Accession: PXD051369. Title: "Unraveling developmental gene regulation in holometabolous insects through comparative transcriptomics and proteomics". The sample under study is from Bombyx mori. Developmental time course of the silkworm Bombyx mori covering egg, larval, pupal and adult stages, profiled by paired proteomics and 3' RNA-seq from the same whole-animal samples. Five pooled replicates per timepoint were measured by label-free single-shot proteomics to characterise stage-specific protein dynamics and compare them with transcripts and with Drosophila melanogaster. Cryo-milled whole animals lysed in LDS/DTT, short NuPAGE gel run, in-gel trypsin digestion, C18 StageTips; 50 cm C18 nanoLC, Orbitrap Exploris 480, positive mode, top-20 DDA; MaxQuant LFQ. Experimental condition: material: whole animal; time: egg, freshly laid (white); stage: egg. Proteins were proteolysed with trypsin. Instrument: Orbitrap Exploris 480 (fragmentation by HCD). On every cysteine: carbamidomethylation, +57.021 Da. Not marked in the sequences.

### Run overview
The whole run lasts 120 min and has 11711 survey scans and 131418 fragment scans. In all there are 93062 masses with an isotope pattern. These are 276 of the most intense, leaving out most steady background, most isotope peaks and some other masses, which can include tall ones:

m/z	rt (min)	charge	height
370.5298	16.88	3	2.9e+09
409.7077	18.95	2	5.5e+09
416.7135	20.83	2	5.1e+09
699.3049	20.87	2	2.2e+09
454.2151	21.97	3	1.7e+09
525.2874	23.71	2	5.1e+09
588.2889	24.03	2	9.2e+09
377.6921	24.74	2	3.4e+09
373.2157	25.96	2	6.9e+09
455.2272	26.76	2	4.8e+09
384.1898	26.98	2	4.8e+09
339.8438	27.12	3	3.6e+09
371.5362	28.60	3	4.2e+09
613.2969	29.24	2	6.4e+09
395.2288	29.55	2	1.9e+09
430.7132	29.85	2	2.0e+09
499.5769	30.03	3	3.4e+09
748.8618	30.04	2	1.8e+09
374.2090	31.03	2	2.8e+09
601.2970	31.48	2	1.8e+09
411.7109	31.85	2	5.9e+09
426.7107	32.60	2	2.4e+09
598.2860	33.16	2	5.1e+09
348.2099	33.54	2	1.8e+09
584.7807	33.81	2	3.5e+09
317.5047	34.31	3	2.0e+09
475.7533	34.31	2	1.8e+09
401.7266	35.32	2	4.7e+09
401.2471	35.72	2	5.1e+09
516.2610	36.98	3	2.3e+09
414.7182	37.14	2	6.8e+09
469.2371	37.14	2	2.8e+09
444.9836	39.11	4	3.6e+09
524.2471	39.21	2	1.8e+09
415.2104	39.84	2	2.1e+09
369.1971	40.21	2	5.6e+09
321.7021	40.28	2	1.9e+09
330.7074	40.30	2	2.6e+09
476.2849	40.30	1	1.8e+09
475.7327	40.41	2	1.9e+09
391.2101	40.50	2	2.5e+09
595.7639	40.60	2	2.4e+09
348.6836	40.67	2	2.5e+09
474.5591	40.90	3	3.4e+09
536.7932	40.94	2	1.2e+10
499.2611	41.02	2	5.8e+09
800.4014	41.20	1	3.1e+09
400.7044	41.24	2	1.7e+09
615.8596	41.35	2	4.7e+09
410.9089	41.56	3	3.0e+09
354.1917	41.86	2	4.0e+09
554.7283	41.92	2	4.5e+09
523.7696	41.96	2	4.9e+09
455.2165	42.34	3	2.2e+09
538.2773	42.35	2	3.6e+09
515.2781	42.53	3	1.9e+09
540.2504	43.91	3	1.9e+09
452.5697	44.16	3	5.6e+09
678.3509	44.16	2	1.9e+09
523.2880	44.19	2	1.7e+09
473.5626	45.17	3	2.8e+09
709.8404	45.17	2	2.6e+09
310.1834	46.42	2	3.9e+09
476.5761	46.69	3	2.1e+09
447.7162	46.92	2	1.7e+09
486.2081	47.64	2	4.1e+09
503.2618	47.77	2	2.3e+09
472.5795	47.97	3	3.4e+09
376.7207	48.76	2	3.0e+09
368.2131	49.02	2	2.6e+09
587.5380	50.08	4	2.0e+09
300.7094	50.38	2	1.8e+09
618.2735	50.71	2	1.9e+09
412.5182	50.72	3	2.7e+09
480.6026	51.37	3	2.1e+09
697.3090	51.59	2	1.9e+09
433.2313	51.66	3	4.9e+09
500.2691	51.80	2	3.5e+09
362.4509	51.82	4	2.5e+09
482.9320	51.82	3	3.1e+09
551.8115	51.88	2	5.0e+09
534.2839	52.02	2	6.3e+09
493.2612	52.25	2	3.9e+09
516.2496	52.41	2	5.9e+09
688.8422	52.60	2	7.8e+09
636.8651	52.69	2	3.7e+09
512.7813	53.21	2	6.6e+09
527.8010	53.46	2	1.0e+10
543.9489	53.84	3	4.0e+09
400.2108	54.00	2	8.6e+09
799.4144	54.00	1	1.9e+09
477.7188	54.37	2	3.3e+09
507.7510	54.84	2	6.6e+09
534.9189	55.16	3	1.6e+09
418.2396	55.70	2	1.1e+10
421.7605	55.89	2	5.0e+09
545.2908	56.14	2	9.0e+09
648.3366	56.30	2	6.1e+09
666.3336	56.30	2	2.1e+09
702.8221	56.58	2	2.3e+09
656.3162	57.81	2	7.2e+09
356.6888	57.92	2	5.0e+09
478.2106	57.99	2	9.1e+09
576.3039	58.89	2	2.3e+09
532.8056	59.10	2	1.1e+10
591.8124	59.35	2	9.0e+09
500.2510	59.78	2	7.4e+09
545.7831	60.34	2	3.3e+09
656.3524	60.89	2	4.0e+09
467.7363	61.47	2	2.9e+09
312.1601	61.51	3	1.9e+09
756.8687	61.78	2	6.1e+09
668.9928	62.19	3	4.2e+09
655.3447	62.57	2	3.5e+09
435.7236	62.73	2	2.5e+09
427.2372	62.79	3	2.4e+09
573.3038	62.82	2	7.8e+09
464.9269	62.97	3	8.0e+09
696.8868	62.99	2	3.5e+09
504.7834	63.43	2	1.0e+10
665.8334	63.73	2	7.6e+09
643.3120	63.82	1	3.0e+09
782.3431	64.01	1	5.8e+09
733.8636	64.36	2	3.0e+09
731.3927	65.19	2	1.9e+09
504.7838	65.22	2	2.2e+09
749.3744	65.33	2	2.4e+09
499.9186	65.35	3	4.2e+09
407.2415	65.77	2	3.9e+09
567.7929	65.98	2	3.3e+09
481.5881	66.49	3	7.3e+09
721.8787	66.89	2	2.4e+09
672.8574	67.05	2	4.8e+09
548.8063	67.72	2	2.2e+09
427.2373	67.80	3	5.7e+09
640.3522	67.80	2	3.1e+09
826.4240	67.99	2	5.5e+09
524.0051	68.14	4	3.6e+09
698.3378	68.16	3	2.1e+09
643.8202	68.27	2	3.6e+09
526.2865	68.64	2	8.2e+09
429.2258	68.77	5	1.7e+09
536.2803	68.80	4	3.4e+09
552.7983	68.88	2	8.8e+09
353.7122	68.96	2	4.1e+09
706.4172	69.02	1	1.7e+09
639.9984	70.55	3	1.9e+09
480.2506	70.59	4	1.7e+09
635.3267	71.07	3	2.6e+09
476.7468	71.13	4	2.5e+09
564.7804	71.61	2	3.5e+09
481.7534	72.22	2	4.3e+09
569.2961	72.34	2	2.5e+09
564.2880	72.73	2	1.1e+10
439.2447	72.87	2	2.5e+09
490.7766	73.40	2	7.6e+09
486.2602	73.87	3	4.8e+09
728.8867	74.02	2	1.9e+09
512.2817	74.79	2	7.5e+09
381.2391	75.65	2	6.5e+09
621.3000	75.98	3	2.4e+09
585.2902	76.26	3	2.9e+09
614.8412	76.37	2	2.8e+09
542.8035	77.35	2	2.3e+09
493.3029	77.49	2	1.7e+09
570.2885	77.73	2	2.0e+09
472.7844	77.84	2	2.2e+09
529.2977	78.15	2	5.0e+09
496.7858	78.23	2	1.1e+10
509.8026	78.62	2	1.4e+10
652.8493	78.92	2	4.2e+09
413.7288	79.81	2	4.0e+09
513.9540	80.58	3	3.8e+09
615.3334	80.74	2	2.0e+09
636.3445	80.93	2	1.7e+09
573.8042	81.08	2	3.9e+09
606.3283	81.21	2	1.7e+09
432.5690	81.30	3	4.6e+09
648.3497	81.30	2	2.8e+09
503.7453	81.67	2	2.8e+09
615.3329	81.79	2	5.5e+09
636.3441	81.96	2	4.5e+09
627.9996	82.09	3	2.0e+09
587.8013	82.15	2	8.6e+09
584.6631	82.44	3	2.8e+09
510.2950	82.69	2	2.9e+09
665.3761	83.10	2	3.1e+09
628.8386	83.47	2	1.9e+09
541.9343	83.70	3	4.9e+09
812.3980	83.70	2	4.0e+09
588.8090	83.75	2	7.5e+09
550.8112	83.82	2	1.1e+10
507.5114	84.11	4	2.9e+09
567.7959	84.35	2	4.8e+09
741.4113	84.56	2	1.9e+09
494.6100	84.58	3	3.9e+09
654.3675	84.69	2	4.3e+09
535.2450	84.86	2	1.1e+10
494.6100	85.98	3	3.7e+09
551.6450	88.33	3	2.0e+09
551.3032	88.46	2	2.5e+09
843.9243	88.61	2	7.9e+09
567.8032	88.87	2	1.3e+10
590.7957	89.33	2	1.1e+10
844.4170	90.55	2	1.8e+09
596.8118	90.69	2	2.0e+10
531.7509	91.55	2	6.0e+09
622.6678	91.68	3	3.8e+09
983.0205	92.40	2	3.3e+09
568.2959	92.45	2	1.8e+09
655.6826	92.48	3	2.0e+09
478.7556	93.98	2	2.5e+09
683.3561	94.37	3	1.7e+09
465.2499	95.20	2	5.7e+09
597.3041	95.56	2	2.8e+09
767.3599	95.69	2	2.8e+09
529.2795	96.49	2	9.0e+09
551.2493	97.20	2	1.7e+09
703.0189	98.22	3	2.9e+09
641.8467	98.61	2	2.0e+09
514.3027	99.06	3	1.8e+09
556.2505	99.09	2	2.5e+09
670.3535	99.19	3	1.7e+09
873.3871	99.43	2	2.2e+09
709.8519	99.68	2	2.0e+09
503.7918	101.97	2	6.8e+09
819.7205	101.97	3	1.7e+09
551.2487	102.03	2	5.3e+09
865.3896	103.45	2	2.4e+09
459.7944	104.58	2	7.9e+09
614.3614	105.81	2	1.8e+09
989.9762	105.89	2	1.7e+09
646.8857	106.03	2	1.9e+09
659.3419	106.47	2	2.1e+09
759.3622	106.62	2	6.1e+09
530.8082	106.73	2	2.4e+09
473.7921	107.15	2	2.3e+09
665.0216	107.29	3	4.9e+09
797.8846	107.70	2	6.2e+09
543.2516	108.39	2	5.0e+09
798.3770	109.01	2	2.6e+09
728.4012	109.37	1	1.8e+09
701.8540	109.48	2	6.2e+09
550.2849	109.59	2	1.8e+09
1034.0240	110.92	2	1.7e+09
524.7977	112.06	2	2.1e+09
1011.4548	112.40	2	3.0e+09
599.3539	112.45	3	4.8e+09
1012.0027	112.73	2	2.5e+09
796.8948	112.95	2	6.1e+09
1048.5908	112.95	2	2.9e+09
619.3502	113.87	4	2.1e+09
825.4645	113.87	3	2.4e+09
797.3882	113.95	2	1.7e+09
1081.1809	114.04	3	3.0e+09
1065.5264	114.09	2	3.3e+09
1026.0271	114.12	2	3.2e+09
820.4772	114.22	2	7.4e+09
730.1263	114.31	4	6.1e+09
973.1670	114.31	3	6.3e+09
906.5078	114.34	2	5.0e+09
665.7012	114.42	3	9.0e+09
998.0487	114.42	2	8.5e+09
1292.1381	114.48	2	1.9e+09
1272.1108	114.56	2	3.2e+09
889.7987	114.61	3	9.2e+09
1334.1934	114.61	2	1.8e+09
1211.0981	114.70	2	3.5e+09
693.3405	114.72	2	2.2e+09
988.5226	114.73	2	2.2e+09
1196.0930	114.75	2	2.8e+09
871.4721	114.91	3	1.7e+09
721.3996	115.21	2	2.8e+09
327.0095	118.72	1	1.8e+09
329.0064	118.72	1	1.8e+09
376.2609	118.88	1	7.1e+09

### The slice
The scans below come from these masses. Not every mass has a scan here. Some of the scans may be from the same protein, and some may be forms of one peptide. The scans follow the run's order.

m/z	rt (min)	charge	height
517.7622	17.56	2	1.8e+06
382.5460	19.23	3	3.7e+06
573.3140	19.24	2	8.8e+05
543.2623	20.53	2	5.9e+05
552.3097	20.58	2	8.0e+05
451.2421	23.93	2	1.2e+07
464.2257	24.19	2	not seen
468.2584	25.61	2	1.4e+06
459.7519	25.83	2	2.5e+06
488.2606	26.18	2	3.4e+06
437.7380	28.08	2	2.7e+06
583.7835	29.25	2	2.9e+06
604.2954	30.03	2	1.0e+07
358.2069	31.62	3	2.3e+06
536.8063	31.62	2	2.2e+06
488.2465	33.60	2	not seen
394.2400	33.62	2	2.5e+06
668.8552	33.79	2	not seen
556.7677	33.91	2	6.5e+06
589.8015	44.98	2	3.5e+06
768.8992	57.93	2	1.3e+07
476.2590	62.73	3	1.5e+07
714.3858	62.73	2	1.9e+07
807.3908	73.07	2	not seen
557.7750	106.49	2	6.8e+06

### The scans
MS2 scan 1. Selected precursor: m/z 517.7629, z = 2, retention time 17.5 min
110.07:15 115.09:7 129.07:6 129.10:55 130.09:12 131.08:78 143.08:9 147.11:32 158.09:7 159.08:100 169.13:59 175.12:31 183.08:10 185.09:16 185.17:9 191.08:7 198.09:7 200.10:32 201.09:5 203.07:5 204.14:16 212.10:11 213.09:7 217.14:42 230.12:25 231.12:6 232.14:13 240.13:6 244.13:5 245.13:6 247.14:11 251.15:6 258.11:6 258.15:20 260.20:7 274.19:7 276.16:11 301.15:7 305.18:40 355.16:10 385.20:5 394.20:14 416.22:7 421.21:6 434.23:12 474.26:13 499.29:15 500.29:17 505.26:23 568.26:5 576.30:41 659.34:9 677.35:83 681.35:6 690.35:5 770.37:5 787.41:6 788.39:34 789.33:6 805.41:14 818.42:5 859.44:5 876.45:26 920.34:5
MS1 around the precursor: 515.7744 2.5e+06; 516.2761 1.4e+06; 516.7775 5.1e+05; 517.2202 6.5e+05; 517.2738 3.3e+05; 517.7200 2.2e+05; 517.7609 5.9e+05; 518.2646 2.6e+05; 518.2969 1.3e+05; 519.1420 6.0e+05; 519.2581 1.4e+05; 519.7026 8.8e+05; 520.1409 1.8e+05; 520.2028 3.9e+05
Fragment ions:
159.08 → b2
677.35 → y7
131.08 → a2
129.10 → y1-H2O
576.30 → y6
305.18 → y3
788.39 → y8-NH3
147.11 → y1
200.10 → int(AQ)
876.45 → y9
230.12 → b3
505.26 → y5
204.14 → y2
805.41 → y8
394.20 → y8-H2O^2
130.09 → y1-NH3
434.23 → y4
212.10 → b3-H2O
183.08 → int(AE-H2O)
143.08 → int(AA)
659.34 → y7-H2O
416.22 → y4-H2O
115.09 → int(AA-CO)
301.15 → int(AQT)
787.41 → y8-H2O
201.09 → int(AE)
244.13 → y5-H2O^2
Potential peptides:
1. SAAQTAAETGK | 99%
Source protein: Perilipin-4-like (A0A8R2ANH2)

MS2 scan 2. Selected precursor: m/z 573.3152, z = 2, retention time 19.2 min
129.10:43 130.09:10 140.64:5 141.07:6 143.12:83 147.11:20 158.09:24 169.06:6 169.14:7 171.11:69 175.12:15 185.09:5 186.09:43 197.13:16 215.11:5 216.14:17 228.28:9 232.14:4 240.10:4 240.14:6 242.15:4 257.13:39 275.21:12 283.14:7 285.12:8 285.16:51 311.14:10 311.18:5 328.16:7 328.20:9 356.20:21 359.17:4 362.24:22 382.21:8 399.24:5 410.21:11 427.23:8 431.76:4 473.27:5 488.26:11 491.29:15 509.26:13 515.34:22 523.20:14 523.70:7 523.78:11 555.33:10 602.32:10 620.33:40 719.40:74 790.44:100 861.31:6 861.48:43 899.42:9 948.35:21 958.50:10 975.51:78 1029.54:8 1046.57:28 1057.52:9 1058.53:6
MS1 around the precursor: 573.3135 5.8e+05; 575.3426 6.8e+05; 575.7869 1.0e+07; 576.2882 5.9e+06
Fragment ions:
790.44 → y7
143.12 → a2
975.51 → y9
719.40 → y6
171.11 → b2
285.16 → b3
861.48 → y8
186.09 → int(AN)
129.10 → y1-H2O
620.33 → y5
257.13 → int(ANA)
1046.57 → y10
158.09 → int(AN-CO)
362.24 → y3
356.20 → b4
147.11 → y1
216.14 → int(SK)
491.29 → y4
275.21 → y2
410.21 → b5-NH3
523.78 → y10^2
488.26 → y9^2
958.50 → y9-NH3
130.09 → y1-NH3
602.32 → y5-H2O
1029.54 → y10-NH3
427.23 → b5
328.16 → int(ANAA)
473.27 → y4-H2O
242.15 → int(AAV)
Potential peptides:
1. VANAAVEESKK | 99%
Source protein: Perilipin-4-like (A0A8R2ANH2)

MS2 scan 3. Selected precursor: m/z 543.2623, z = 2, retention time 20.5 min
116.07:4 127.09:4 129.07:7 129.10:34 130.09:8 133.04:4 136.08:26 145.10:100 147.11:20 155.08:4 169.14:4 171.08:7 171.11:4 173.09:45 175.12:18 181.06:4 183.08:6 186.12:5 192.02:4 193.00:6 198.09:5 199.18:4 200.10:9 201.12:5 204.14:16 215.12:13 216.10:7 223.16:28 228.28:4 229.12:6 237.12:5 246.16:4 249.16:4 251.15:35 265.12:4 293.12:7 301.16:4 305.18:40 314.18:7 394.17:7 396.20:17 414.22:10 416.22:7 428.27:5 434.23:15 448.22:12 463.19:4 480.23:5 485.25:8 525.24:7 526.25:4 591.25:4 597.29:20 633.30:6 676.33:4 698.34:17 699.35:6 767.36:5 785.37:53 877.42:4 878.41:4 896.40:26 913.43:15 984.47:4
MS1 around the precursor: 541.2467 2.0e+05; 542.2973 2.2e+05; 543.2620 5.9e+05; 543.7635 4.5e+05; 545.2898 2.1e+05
Fragment ions:
145.10 → a2
785.37 → y7
173.09 → b2
305.18 → y3
129.10 → y1-H2O
136.08 → imm Y
896.40 → y8-NH3
147.11 → y1
597.29 → y5
698.34 → y6
204.14 → y2
913.43 → y8
434.23 → y4
448.22 → y8-H2O^2
200.10 → int(AQ)
130.09 → y1-NH3
416.22 → y4-H2O
293.12 → int(YE)
394.17 → int(TYE)
216.10 → int(QS)
198.09 → int(QS-H2O)
767.36 → y7-H2O
186.12 → y2-H2O
237.12 → int(TY-CO)
984.47 → y9
155.08 → b2-H2O
265.12 → int(TY)
Potential peptides:
1. TAQSTYETGK | 99%
Source protein: Perilipin-4-like (A0A8R2ANH2)

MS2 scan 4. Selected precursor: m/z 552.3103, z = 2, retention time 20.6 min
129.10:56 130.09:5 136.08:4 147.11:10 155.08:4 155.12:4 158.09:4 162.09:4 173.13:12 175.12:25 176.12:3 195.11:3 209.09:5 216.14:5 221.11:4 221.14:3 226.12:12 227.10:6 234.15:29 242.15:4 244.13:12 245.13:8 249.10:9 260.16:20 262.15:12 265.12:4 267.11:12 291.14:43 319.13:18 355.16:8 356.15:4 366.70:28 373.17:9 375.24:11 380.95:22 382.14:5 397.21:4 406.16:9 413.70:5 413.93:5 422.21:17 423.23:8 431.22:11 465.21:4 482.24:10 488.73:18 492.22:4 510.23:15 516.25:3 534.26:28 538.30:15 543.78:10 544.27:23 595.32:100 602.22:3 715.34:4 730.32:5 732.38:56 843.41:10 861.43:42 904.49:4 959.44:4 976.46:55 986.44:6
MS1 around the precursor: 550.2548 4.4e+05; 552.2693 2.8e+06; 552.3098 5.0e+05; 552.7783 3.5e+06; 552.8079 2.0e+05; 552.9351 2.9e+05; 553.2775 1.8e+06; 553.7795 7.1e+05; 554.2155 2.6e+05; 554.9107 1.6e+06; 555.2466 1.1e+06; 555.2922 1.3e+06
Fragment ions:
129.10 → y1-H2O
244.13 → b5^2
147.11 → y1
130.09 → y1-NH3
904.49 → y9
Potential peptides:
1. KAAESAINTAK | 90%
Source protein: Perilipin-4-like (A0A8R2ANH2)
Likely interfering peptide: KDEHGYISR (2+), giving y1 175.12, y2 262.15, b3 373.17, y3 375.24, b4 510.23, y4 538.30, y5 595.32, y6 732.38

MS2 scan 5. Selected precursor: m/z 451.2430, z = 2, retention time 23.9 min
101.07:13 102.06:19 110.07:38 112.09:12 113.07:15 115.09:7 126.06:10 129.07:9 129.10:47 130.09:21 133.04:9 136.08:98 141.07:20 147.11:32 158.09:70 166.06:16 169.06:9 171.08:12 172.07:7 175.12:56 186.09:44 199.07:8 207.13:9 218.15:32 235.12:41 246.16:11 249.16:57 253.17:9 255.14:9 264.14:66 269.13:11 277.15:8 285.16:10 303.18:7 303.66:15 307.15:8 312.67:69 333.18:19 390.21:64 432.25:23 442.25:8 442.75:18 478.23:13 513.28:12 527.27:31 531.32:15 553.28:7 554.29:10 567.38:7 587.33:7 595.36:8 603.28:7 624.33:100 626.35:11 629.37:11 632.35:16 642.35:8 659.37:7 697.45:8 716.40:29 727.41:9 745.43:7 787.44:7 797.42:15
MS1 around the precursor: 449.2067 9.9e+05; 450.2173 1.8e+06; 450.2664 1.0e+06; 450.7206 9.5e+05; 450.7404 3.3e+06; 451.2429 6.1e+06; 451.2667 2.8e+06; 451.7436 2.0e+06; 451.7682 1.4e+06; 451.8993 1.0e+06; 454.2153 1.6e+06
Fragment ions:
158.09 → a2
129.10 → y1-H2O
186.09 → b2
218.15 → y2
147.11 → y1
716.40 → y7
432.25 → y4
130.09 → y1-NH3
333.18 → y3
531.32 → y5
101.07 → imm Q
285.16 → int(GQV)
169.06 → b2-NH3
642.35 → y6-NH3
659.37 → y6
787.44 → y8
Potential peptides:
1. NAGQVVDAK | 99%
Source protein: Perilipin-4-like (A0A8R2ANH2)

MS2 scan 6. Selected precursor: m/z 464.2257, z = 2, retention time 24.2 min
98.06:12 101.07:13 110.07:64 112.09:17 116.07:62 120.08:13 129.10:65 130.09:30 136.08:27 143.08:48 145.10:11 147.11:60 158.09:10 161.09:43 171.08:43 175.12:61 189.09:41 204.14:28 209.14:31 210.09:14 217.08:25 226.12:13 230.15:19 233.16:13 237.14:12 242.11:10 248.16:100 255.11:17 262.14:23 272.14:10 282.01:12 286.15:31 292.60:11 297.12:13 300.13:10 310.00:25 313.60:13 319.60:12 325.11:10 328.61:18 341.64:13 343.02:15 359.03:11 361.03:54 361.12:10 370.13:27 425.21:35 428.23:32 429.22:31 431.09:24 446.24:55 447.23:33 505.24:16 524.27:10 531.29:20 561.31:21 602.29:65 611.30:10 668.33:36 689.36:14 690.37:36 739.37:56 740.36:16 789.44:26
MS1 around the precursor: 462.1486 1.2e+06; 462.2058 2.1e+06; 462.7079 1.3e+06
Fragment ions:
129.10 → y1-H2O
147.11 → y1
739.37 → y7
171.08 → b2-H2O
161.09 → a2
189.09 → b2
668.33 → y6
425.21 → y3
130.09 → y1-NH3
136.08 → imm Y
262.14 → y2
611.30 → y5
242.11 → b3-H2O
524.27 → y4
Potential peptides:
1. STAGSVYDK | 99%
Source protein: Perilipin-4-like (A0A8R2ANH2)

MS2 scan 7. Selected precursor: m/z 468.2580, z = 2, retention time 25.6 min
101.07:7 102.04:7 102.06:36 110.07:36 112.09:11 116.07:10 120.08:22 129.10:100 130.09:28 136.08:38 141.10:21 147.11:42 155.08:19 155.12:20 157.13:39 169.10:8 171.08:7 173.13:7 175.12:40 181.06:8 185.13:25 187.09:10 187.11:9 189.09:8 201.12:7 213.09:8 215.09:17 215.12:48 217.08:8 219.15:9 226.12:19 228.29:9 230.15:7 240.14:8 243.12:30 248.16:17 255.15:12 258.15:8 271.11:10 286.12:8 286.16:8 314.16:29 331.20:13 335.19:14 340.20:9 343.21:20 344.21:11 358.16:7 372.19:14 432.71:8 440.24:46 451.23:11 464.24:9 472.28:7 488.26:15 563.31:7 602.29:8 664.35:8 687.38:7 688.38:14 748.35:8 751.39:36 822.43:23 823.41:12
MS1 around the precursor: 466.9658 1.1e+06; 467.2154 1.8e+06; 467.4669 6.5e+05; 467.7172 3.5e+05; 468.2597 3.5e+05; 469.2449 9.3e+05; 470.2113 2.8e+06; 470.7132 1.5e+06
Fragment ions:
129.10 → y1-H2O
147.11 → y1
157.13 → a2
102.06 → imm E
751.39 → y7
130.09 → y1-NH3
185.13 → b2
822.43 → y8
248.16 → y2
335.19 → y3
464.24 → y4
664.35 → y6
230.15 → y2-H2O
563.31 → y5
472.28 → b5
Potential peptides:
1. LASTVESTK | 99%
Source protein: Perilipin-4-like (A0A8R2ANH2)

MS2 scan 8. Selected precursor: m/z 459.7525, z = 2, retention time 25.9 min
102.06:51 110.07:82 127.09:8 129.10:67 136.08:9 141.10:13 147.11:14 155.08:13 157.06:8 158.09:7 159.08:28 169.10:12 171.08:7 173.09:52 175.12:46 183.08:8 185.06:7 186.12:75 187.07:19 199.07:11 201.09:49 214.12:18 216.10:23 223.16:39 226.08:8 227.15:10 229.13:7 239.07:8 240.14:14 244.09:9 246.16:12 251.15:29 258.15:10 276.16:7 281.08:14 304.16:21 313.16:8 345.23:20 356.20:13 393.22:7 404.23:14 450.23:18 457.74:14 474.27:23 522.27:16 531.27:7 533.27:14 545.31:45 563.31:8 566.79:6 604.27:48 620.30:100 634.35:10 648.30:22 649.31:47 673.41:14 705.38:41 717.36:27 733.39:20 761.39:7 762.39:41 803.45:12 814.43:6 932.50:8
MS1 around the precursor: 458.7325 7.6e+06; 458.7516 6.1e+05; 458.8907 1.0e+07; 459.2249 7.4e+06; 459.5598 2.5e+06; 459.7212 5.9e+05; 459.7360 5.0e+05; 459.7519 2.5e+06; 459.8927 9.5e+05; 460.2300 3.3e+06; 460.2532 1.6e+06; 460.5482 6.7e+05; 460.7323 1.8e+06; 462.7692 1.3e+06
Fragment ions:
186.12 → a2
129.10 → y1-H2O
102.06 → imm E
705.38 → y7
214.12 → b2
147.11 → y1
356.20 → b4
634.35 → y6
258.15 → y2-H2O
563.31 → y5
276.16 → y2
Potential peptides:
1. NVAASTVEK | 90%
Source protein: Perilipin-4-like (A0A8R2ANH2)
Likely interfering peptide: NEAEEEKAEVAR (3+), giving y1 175.12, b2 244.09, y2 246.16, y3 345.23, y4 474.27, y5 545.31, y6 673.41

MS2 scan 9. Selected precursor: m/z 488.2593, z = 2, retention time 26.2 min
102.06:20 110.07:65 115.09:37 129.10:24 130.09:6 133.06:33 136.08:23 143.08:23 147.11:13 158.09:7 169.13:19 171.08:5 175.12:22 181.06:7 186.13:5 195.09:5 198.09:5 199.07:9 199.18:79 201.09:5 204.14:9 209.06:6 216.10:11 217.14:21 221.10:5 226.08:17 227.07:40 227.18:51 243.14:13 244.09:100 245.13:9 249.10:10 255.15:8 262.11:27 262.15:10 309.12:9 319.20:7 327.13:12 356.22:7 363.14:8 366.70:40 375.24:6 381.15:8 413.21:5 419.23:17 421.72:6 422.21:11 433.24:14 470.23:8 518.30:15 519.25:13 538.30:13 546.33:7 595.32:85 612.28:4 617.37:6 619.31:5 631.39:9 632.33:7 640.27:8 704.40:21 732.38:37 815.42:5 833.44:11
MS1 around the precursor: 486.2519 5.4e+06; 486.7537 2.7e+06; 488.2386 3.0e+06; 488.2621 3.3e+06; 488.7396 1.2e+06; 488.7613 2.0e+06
Fragment ions:
115.09 → a2
129.10 → y1-H2O
143.08 → b2
704.40 → y7
102.06 → imm E
433.24 → y4
147.11 → y1
833.44 → y8
546.33 → y5
319.20 → y3
130.09 → y1-NH3
617.37 → y6
Potential peptides:
1. AAESAINTAK | 90%
Source protein: Perilipin-4-like (A0A8R2ANH2)
Likely interfering peptide: DQHGYISR (2+), giving y1 175.12, b2 244.09, y2 262.15, y3 375.24, b3 381.15, y4 538.30, y5 595.32, y6 732.38

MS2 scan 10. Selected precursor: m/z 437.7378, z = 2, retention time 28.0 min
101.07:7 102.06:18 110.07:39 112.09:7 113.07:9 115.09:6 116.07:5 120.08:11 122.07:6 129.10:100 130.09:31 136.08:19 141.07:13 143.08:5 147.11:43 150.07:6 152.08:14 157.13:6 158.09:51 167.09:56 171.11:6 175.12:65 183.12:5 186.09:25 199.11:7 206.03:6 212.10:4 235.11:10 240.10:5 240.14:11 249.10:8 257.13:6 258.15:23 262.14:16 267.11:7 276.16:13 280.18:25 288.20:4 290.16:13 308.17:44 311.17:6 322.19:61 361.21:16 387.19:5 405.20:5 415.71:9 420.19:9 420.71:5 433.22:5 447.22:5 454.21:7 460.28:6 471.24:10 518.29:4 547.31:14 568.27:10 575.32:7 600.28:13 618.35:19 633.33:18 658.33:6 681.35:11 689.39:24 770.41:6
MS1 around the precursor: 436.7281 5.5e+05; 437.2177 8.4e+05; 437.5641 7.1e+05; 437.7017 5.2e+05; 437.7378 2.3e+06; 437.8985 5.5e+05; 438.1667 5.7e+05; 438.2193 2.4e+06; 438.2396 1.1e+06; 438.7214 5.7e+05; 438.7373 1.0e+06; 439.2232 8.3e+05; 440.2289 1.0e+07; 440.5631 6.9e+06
Fragment ions:
129.10 → y1-H2O
158.09 → a2
147.11 → y1
130.09 → y1-NH3
186.09 → b2
689.39 → y7
258.15 → int(ASV)
618.35 → y6
262.14 → y2
361.21 → y3
547.31 → y5
240.14 → int(ASV-H2O)
257.13 → b3
460.28 → y4
240.10 → b3-NH3
Potential peptides:
1. NAAASVVDK | 99%
Source protein: Perilipin-4-like (A0A8R2ANH2)

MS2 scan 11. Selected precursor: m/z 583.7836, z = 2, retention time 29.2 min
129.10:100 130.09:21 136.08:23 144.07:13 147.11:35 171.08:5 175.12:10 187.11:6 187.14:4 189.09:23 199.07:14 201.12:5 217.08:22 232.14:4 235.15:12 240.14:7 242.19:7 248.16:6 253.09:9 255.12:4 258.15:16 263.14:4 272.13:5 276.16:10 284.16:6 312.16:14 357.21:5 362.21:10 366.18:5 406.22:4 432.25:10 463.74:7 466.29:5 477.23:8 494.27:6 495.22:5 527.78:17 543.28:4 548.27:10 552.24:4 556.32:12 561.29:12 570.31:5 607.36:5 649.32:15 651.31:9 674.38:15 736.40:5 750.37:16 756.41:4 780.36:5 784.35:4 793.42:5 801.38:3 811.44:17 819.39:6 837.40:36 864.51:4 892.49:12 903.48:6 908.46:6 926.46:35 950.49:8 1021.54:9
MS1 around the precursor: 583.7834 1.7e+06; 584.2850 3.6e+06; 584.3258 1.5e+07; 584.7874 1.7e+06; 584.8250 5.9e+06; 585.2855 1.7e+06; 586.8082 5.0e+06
Fragment ions:
129.10 → y1-H2O
837.40 → y8
147.11 → y1
189.09 → a2
217.08 → b2
130.09 → y1-NH3
750.37 → y7
649.32 → y6
199.07 → b2-H2O
312.16 → b3-H2O
548.27 → y5
362.21 → y3
477.23 → y4
950.49 → y9
819.39 → y8-H2O
248.16 → y2
Potential peptides:
1. DTLSTTADNTK | 99%
Source protein: Perilipin-4-like (A0A8R2ANH2)
Likely interfering peptide: LKDHLEGVEK (2+), giving b2 242.19, y2 276.16, b3 357.21, y4 432.25, b4 494.27, y5 561.29, b5 607.36, y6 674.38, b6 736.40, b7 793.42, y7 811.44, b8 892.49, y8 926.46, b9 1021.54

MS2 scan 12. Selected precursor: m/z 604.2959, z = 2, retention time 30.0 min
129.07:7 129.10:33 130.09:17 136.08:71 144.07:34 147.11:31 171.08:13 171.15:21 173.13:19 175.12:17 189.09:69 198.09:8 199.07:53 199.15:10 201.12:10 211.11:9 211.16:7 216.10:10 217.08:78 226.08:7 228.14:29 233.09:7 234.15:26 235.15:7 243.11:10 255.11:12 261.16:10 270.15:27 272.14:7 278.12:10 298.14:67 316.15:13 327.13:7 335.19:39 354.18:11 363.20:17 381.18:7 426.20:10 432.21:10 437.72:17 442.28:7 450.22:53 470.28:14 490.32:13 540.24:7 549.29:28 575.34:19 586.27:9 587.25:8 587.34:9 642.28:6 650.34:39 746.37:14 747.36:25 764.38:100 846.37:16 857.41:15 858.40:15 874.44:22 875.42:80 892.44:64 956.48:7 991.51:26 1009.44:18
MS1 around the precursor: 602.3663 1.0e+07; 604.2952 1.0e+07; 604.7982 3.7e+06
Fragment ions:
764.38 → y7
875.42 → y8-NH3
217.08 → b2
189.09 → a2
298.14 → b3-H2O
892.44 → y8
450.22 → y4
199.07 → b2-H2O
335.19 → y3
650.34 → y6
129.10 → y1-H2O
147.11 → y1
228.14 → int(VQ)
549.29 → y5
991.51 → y9
234.15 → y2
747.36 → y7-NH3
874.44 → y8-H2O
173.13 → int(TV-CO)
437.72 → y8-H2O^2
130.09 → y1-NH3
746.37 → y7-H2O
316.15 → b3
426.20 → b4-H2O
201.12 → int(TV)
216.10 → int(NT)
432.21 → y4-H2O
243.11 → int(QN)
198.09 → int(NT-H2O)
540.24 → b5-H2O
642.28 → b6-NH3
Potential peptides:
1. DTVQNTVDTSK | 99%
Source protein: Perilipin-4-like (A0A8R2ANH2)

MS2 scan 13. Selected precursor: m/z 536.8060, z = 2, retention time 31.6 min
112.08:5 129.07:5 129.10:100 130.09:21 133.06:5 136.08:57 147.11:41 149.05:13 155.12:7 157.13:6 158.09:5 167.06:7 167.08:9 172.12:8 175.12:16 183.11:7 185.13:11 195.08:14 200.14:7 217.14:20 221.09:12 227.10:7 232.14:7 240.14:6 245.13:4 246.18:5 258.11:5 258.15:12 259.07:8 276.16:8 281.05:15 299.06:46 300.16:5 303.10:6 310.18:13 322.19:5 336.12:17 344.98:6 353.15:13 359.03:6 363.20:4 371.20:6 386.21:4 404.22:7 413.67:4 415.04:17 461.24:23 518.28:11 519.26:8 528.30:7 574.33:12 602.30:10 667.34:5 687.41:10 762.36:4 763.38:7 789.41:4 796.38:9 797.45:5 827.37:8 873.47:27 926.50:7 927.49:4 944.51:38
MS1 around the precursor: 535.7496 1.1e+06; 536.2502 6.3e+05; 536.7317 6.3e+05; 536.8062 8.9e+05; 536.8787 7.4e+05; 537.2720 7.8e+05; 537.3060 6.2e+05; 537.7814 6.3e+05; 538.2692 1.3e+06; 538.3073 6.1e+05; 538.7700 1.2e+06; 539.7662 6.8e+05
Fragment ions:
129.10 → y1-H2O
147.11 → y1
944.51 → y10
873.47 → y9
461.24 → y5
130.09 → y1-NH3
574.33 → y6
258.15 → y2-H2O
687.41 → y7
276.16 → y2
183.11 → b2-NH3
404.22 → y4
926.50 → b10
528.30 → precursor-NH3^2
200.14 → b2
371.20 → int(AGEL)
240.14 → b3-NH3
797.45 → b9
258.11 → int(AGE)
300.16 → int(GEL)
386.21 → b4
927.49 → y10-NH3
Potential peptides:
1. KAGELIGGAEK | 99%
Source protein: Perilipin-4-like (A0A8R2ANH2)

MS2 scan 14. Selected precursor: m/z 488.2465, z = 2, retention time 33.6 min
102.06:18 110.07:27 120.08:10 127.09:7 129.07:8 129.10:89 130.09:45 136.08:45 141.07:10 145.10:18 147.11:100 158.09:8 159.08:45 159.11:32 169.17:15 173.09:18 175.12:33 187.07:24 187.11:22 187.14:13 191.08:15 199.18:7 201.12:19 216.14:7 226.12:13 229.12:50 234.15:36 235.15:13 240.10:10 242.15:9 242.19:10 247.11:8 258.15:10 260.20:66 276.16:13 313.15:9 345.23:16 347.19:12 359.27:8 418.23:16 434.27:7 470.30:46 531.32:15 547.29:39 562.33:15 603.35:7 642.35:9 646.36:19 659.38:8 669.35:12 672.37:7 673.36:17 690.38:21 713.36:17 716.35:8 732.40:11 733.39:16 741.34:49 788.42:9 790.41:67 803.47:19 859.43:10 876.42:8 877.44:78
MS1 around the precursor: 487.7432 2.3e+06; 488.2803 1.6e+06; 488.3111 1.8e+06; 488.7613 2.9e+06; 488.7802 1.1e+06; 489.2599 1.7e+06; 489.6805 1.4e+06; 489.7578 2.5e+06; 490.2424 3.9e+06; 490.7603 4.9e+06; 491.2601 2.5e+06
Fragment ions:
147.11 → y1
129.10 → y1-H2O
159.08 → a2
130.09 → y1-NH3
187.07 → b2
102.06 → imm E
418.23 → y4
531.32 → y5
347.19 → y3
258.15 → y2-H2O
788.42 → y7
642.35 → y6-NH3
659.38 → y6
Potential peptides:
1. DAEQLAAEK isolated at M+1 | 99%
Source protein: Perilipin-4-like (A0A8R2ANH2)

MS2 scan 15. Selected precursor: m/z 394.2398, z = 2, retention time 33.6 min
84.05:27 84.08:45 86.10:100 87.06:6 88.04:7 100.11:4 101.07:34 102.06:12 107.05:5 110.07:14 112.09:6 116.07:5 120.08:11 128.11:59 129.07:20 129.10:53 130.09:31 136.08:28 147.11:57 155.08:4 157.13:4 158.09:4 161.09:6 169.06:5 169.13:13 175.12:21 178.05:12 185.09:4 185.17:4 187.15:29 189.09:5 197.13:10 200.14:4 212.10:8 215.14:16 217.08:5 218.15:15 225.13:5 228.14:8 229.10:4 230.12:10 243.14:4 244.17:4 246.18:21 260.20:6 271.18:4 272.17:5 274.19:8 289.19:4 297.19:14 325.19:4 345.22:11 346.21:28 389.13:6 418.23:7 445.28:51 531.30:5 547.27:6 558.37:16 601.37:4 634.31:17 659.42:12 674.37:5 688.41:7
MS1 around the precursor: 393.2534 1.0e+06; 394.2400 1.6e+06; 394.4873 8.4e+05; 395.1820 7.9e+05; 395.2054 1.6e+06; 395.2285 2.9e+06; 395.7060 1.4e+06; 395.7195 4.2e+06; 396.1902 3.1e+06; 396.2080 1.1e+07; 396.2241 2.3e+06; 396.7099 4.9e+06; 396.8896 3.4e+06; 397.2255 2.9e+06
Fragment ions:
86.10 → imm L/I
147.11 → y1
129.10 → y1-H2O
445.28 → y5
84.08 → imm K-NH3
101.07 → a2
130.09 → y1-NH3
187.15 → int(TI-CO)
346.21 → y4
129.07 → b2
215.14 → int(TI)
558.37 → y6
218.15 → y2
659.42 → y7
230.12 → b3
197.13 → int(TI-H2O)
228.14 → int(VGA)
212.10 → b3-H2O
289.19 → y3
200.14 → y2-H2O
325.19 → b4-H2O
271.18 → y3-H2O
Potential peptides:
1. GATIVGAAK | 99%
Source protein: Perilipin-4-like (A0A8R2ANH2)

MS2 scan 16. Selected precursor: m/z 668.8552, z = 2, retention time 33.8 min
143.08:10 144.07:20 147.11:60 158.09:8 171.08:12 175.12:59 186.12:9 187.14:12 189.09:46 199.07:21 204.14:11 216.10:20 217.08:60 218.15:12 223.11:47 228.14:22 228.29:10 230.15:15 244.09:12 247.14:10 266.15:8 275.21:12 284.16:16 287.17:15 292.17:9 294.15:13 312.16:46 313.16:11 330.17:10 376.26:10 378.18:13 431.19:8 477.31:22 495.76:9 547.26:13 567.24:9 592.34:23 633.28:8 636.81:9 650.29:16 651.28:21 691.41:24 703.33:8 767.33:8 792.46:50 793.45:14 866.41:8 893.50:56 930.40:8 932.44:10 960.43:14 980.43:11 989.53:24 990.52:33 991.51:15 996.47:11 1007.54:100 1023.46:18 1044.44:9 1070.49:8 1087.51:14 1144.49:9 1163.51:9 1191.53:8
Fragment ions:
1007.54 → y9
217.08 → b2
147.11 → y1
893.50 → y8
792.46 → y7
189.09 → a2
312.16 → b3-H2O
990.52 → y9-NH3
691.41 → y6
989.53 → y9-H2O
592.34 → y5
477.31 → y4
228.14 → int(IN)
199.07 → b2-H2O
216.10 → int(NT)
230.15 → int(TK)
275.21 → y2
330.17 → b3
376.26 → y3
495.76 → y9-NH3^2
Potential peptides:
1. DTINTTVDTTKK | 99%
Source protein: Perilipin-4-like (A0A8R2ANH2)

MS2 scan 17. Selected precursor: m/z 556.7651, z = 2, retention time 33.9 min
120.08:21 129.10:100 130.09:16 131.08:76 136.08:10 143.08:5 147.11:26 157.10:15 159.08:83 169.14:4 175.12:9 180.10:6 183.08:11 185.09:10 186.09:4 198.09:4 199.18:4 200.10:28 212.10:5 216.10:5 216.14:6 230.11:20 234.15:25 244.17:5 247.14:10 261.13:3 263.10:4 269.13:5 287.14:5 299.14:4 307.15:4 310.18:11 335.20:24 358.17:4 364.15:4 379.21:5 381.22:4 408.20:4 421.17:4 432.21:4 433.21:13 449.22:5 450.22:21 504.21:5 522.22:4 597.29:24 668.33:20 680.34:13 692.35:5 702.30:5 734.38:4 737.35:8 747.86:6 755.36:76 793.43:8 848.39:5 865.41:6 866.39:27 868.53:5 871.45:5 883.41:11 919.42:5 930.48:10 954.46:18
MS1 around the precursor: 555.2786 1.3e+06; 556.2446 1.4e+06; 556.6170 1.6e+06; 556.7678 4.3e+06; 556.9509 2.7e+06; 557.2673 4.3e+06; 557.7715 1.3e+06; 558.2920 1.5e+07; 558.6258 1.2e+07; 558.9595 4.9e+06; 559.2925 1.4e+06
Fragment ions:
129.10 → y1-H2O
159.08 → b2
131.08 → a2
755.36 → y7
200.10 → int(AQ)
866.39 → y8-NH3
147.11 → y1
234.15 → y2
597.29 → y5
335.20 → y3
450.22 → y4
120.08 → imm F
668.33 → y6
230.11 → b3
954.46 → y9
130.09 → y1-NH3
433.21 → y8-H2O^2
737.35 → y7-H2O
865.41 → y8-H2O
216.14 → y2-H2O
269.13 → int(AQS-H2O)
216.10 → int(QS)
143.08 → int(AA)
287.14 → int(AQS)
212.10 → b3-H2O
432.21 → y4-H2O
364.15 → int(FDT)
421.17 → int(SAFD)
263.10 → int(FD)
198.09 → int(QS-H2O)
358.17 → b4
Potential peptides:
1. SAAQSAFDTSK | 99%
Source protein: Perilipin-4-like (A0A8R2ANH2)
Likely interfering peptide: GVQGATSHHLGQNFSK (3+), giving b2 157.10, y3 381.22, y6 680.34, y7 793.43, y8 930.48

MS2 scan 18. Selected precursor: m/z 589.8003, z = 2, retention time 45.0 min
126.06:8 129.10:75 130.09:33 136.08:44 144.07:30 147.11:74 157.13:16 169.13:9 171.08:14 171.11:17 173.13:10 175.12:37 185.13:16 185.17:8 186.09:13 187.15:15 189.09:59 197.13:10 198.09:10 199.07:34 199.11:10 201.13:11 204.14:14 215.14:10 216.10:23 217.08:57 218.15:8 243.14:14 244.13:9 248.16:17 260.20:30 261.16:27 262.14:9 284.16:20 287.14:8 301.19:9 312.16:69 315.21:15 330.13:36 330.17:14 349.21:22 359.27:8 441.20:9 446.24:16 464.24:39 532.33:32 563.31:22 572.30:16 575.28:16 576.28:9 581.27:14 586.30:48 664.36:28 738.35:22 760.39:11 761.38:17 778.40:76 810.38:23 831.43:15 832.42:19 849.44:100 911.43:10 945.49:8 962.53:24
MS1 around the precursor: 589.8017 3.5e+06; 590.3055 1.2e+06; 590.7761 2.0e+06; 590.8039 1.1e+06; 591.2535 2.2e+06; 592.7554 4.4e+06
Fragment ions:
849.44 → y8
778.40 → y7
129.10 → y1-H2O
147.11 → y1
312.16 → b3-H2O
189.09 → a2
217.08 → b2
464.24 → y4
199.07 → b2-H2O
130.09 → y1-NH3
664.36 → y6
962.53 → y9
216.10 → int(NT)
563.31 → y5
349.21 → y3
832.42 → y8-NH3
248.16 → y2
761.38 → y7-NH3
185.13 → int(LA)
157.13 → int(LA-CO)
831.43 → y8-H2O
187.15 → int(TL-CO)
330.17 → b3
186.09 → int(AN)
760.39 → y7-H2O
201.13 → int(TV)
197.13 → int(TL-H2O)
173.13 → int(TV-CO)
215.14 → int(TL)
198.09 → int(NT-H2O)
945.49 → y9-NH3
287.14 → int(ANT)
Potential peptides:
1. DTLANTVDTTK | 99%
Source protein: Perilipin-4-like (A0A8R2ANH2)

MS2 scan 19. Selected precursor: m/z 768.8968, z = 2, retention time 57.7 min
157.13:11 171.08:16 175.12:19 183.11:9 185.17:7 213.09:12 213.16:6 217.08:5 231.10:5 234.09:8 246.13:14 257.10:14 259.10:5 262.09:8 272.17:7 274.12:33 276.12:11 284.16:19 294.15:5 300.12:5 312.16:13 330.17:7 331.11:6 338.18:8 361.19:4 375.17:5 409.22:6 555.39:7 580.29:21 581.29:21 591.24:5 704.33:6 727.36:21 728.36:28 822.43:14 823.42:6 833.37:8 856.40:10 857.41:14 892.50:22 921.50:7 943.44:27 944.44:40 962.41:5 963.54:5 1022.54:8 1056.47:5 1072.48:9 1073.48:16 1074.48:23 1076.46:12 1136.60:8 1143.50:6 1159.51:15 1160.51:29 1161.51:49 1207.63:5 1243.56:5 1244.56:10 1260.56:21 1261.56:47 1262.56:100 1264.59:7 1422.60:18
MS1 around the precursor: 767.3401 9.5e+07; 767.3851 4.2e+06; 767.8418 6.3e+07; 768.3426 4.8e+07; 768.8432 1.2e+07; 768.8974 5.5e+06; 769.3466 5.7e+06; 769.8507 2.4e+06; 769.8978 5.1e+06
Fragment ions:
822.43 → y8
312.16 → b3-H2O
213.09 → b2-H2O
1022.54 → y10
1136.60 → y11
921.50 → y9
330.17 → b3
1207.63 → y12
231.10 → b2
Potential peptides:
1. ETVANTVSTTVDATK | 90%
Source protein: Perilipin-4-like (A0A8R2ANH2)
Likely interfering peptide: ICTSESEFGNAYR (2+), giving y1 175.12, b2 274.12, y2 338.18, b3 375.17, y3 409.22, y5 580.29, y6 727.36, y8 943.44, y9 1072.48, y10 1159.51, y11 1260.56

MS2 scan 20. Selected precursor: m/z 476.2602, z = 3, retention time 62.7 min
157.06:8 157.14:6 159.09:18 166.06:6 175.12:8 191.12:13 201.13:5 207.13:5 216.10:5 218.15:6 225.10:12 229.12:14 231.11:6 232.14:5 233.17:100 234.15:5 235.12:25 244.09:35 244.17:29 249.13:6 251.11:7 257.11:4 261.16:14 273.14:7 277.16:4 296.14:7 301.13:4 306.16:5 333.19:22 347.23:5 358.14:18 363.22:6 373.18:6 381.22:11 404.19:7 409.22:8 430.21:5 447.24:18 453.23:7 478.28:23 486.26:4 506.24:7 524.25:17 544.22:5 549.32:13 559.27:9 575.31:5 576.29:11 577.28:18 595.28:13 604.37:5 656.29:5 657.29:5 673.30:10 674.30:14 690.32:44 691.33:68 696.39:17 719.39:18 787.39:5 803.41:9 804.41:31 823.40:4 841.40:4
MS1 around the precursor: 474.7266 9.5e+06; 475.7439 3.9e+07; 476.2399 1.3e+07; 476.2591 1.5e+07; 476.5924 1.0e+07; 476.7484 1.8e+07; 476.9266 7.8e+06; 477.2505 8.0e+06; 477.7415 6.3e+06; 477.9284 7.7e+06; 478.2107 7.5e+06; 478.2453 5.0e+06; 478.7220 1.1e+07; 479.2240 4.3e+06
Fragment ions:
719.39 → y6
577.28 → b6-H2O
524.25 → b5
595.28 → b6
225.10 → b2
381.22 → a4
409.22 → b4
296.14 → b3
506.24 → b5-H2O
604.37 → y5
234.15 → y2
347.23 → y3
823.40 → b8
Potential peptides:
1. HSAIDAIDKELSK | 90%
Source protein: Perilipin-4-like (A0A8R2ANH2)

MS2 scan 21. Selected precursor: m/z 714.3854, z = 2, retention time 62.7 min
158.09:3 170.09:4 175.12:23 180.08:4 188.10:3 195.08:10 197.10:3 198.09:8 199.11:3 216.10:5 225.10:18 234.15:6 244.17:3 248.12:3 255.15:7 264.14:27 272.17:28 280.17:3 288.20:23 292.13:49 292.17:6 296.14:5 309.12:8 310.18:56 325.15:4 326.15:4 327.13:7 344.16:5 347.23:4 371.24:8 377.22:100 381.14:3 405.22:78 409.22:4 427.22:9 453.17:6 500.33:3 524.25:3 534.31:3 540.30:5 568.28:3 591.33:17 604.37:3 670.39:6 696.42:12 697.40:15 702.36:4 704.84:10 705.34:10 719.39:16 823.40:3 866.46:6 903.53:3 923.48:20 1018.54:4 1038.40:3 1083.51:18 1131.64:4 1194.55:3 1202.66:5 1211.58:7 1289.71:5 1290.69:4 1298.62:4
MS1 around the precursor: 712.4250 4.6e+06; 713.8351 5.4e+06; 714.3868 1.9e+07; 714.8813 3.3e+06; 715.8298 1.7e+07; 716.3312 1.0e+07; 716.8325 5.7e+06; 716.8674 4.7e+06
Fragment ions:
225.10 → b2
719.39 → y6
234.15 → y2
1289.71 → y12
1202.66 → y11
296.14 → b3
702.36 → y6-NH3
347.23 → y3
1131.64 → y10
1018.54 → y9
409.22 → b4
604.37 → y5
903.53 → y8
823.40 → b8
197.10 → a2
524.25 → b5
Potential peptides:
1. HSAIDAIDKELSK isolated at M+1 | 90%
Source protein: Perilipin-4-like (A0A8R2ANH2)

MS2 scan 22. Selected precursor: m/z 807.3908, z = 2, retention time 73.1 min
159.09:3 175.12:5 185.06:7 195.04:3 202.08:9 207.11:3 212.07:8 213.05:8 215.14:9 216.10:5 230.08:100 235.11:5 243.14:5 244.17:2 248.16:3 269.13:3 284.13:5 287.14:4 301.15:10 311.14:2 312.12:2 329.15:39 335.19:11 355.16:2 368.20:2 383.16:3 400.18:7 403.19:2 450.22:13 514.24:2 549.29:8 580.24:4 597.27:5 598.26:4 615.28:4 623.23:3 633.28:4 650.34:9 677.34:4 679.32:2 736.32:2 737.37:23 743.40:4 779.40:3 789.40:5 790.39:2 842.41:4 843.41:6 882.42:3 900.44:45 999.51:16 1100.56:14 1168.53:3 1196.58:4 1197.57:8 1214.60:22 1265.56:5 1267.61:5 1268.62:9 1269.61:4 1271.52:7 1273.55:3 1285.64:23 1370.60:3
Fragment ions:
230.08 → b2
900.44 → y8
329.15 → b3
1285.64 → y12
737.37 → y7
1214.60 → y11
999.51 → y9
1100.56 → y10
450.22 → y4
335.19 → y3
301.15 → a3
650.34 → y6
1268.62 → y12-NH3
202.08 → a2
212.07 → b2-H2O
213.05 → b2-NH3
1197.57 → y11-NH3
549.29 → y5
400.18 → b4
216.10 → int(NT)
597.27 → b6-H2O
287.14 → int(ANT)
1196.58 → y11-H2O
598.26 → b6-NH3
615.28 → b6
248.16 → y2
882.42 → y8-H2O
269.13 → int(ANT-H2O)
383.16 → b4-NH3
312.12 → b3-NH3
311.14 → b3-H2O
Potential peptides:
1. DNVANTVYSTVDSTK | 99%
Source protein: Perilipin-4-like (A0A8R2ANH2)

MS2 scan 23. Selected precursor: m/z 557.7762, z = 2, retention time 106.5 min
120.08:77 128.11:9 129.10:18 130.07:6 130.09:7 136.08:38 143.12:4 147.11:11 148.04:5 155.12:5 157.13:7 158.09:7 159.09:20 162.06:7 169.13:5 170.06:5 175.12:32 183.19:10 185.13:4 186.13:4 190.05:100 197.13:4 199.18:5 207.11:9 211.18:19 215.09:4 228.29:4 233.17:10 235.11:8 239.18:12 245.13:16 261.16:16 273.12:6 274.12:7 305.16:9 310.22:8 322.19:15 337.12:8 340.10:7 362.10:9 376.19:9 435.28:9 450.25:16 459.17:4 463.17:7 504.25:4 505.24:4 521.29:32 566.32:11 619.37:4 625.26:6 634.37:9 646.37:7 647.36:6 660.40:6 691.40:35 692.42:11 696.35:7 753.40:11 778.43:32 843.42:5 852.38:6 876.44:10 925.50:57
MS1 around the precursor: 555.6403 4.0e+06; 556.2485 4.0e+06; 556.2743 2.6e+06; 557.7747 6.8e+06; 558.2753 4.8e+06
Fragment ions:
190.05 → b1
120.08 → imm F
925.50 → y9
691.40 → y7
175.12 → y1
778.43 → y8
521.29 → y5
450.25 → y4
322.19 → y2
634.37 → y6
305.16 → y2-NH3
207.11 → int(FS-CO)
337.12 → b2
235.11 → int(FS)
463.17 → b4-H2O
162.06 → a1
157.13 → int(IA-CO)
158.09 → y1-NH3
273.12 → b2-CH4SO
504.25 → y5-NH3
185.13 → int(IA)
Potential peptides:
1. (+42.01)-M(+15.99)FSGIAGAFR | 99%
Source protein: Perilipin-4-like (A0A8R2ANH2)

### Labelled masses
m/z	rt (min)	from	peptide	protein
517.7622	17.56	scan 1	SAAQTAAETGK	Perilipin-4-like (A0A8R2ANH2)
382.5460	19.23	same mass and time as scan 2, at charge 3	VANAAVEESKK	Perilipin-4-like (A0A8R2ANH2)
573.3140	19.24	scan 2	VANAAVEESKK	Perilipin-4-like (A0A8R2ANH2)
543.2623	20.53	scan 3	TAQSTYETGK	Perilipin-4-like (A0A8R2ANH2)
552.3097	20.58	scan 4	KAAESAINTAK	Perilipin-4-like (A0A8R2ANH2)
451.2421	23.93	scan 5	NAGQVVDAK	Perilipin-4-like (A0A8R2ANH2)
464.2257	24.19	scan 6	STAGSVYDK	Perilipin-4-like (A0A8R2ANH2)
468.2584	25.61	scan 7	LASTVESTK	Perilipin-4-like (A0A8R2ANH2)
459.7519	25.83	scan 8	NVAASTVEK	Perilipin-4-like (A0A8R2ANH2)
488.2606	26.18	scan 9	AAESAINTAK	Perilipin-4-like (A0A8R2ANH2)
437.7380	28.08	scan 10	NAAASVVDK	Perilipin-4-like (A0A8R2ANH2)
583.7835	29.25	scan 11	DTLSTTADNTK	Perilipin-4-like (A0A8R2ANH2)
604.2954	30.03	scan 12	DTVQNTVDTSK	Perilipin-4-like (A0A8R2ANH2)
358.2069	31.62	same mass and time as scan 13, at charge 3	KAGELIGGAEK	Perilipin-4-like (A0A8R2ANH2)
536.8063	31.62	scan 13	KAGELIGGAEK	Perilipin-4-like (A0A8R2ANH2)
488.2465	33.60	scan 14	DAEQLAAEK isolated at M+1	Perilipin-4-like (A0A8R2ANH2)
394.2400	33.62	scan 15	GATIVGAAK	Perilipin-4-like (A0A8R2ANH2)
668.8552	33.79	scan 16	DTINTTVDTTKK	Perilipin-4-like (A0A8R2ANH2)
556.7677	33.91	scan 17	SAAQSAFDTSK	Perilipin-4-like (A0A8R2ANH2)
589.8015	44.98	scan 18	DTLANTVDTTK	Perilipin-4-like (A0A8R2ANH2)
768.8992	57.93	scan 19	ETVANTVSTTVDATK	Perilipin-4-like (A0A8R2ANH2)
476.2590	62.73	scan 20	HSAIDAIDKELSK	Perilipin-4-like (A0A8R2ANH2)
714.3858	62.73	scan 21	HSAIDAIDKELSK isolated at M+1	Perilipin-4-like (A0A8R2ANH2)
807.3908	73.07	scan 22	DNVANTVYSTVDSTK	Perilipin-4-like (A0A8R2ANH2)
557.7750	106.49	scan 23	(+42.01)-M(+15.99)FSGIAGAFR	Perilipin-4-like (A0A8R2ANH2)

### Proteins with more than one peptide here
- Scans 1, 2, 3, 4, 5, 6, 7, 8, 9, 10, 11, 12, 13, 14, 15, 16, 17, 18, 19, 20, 21, 22 and 23: 22 peptides of Perilipin-4-like (A0A8R2ANH2). These scans cover residues 1-10, 26-34, 48-58, 72-84, 112-133, 145-155, 167-177, 218-228, 230-239, 300-332, 342-352, 437-451, 485-493, 662-679, 717-728, 762-772 and 806-814 of its 857 residues.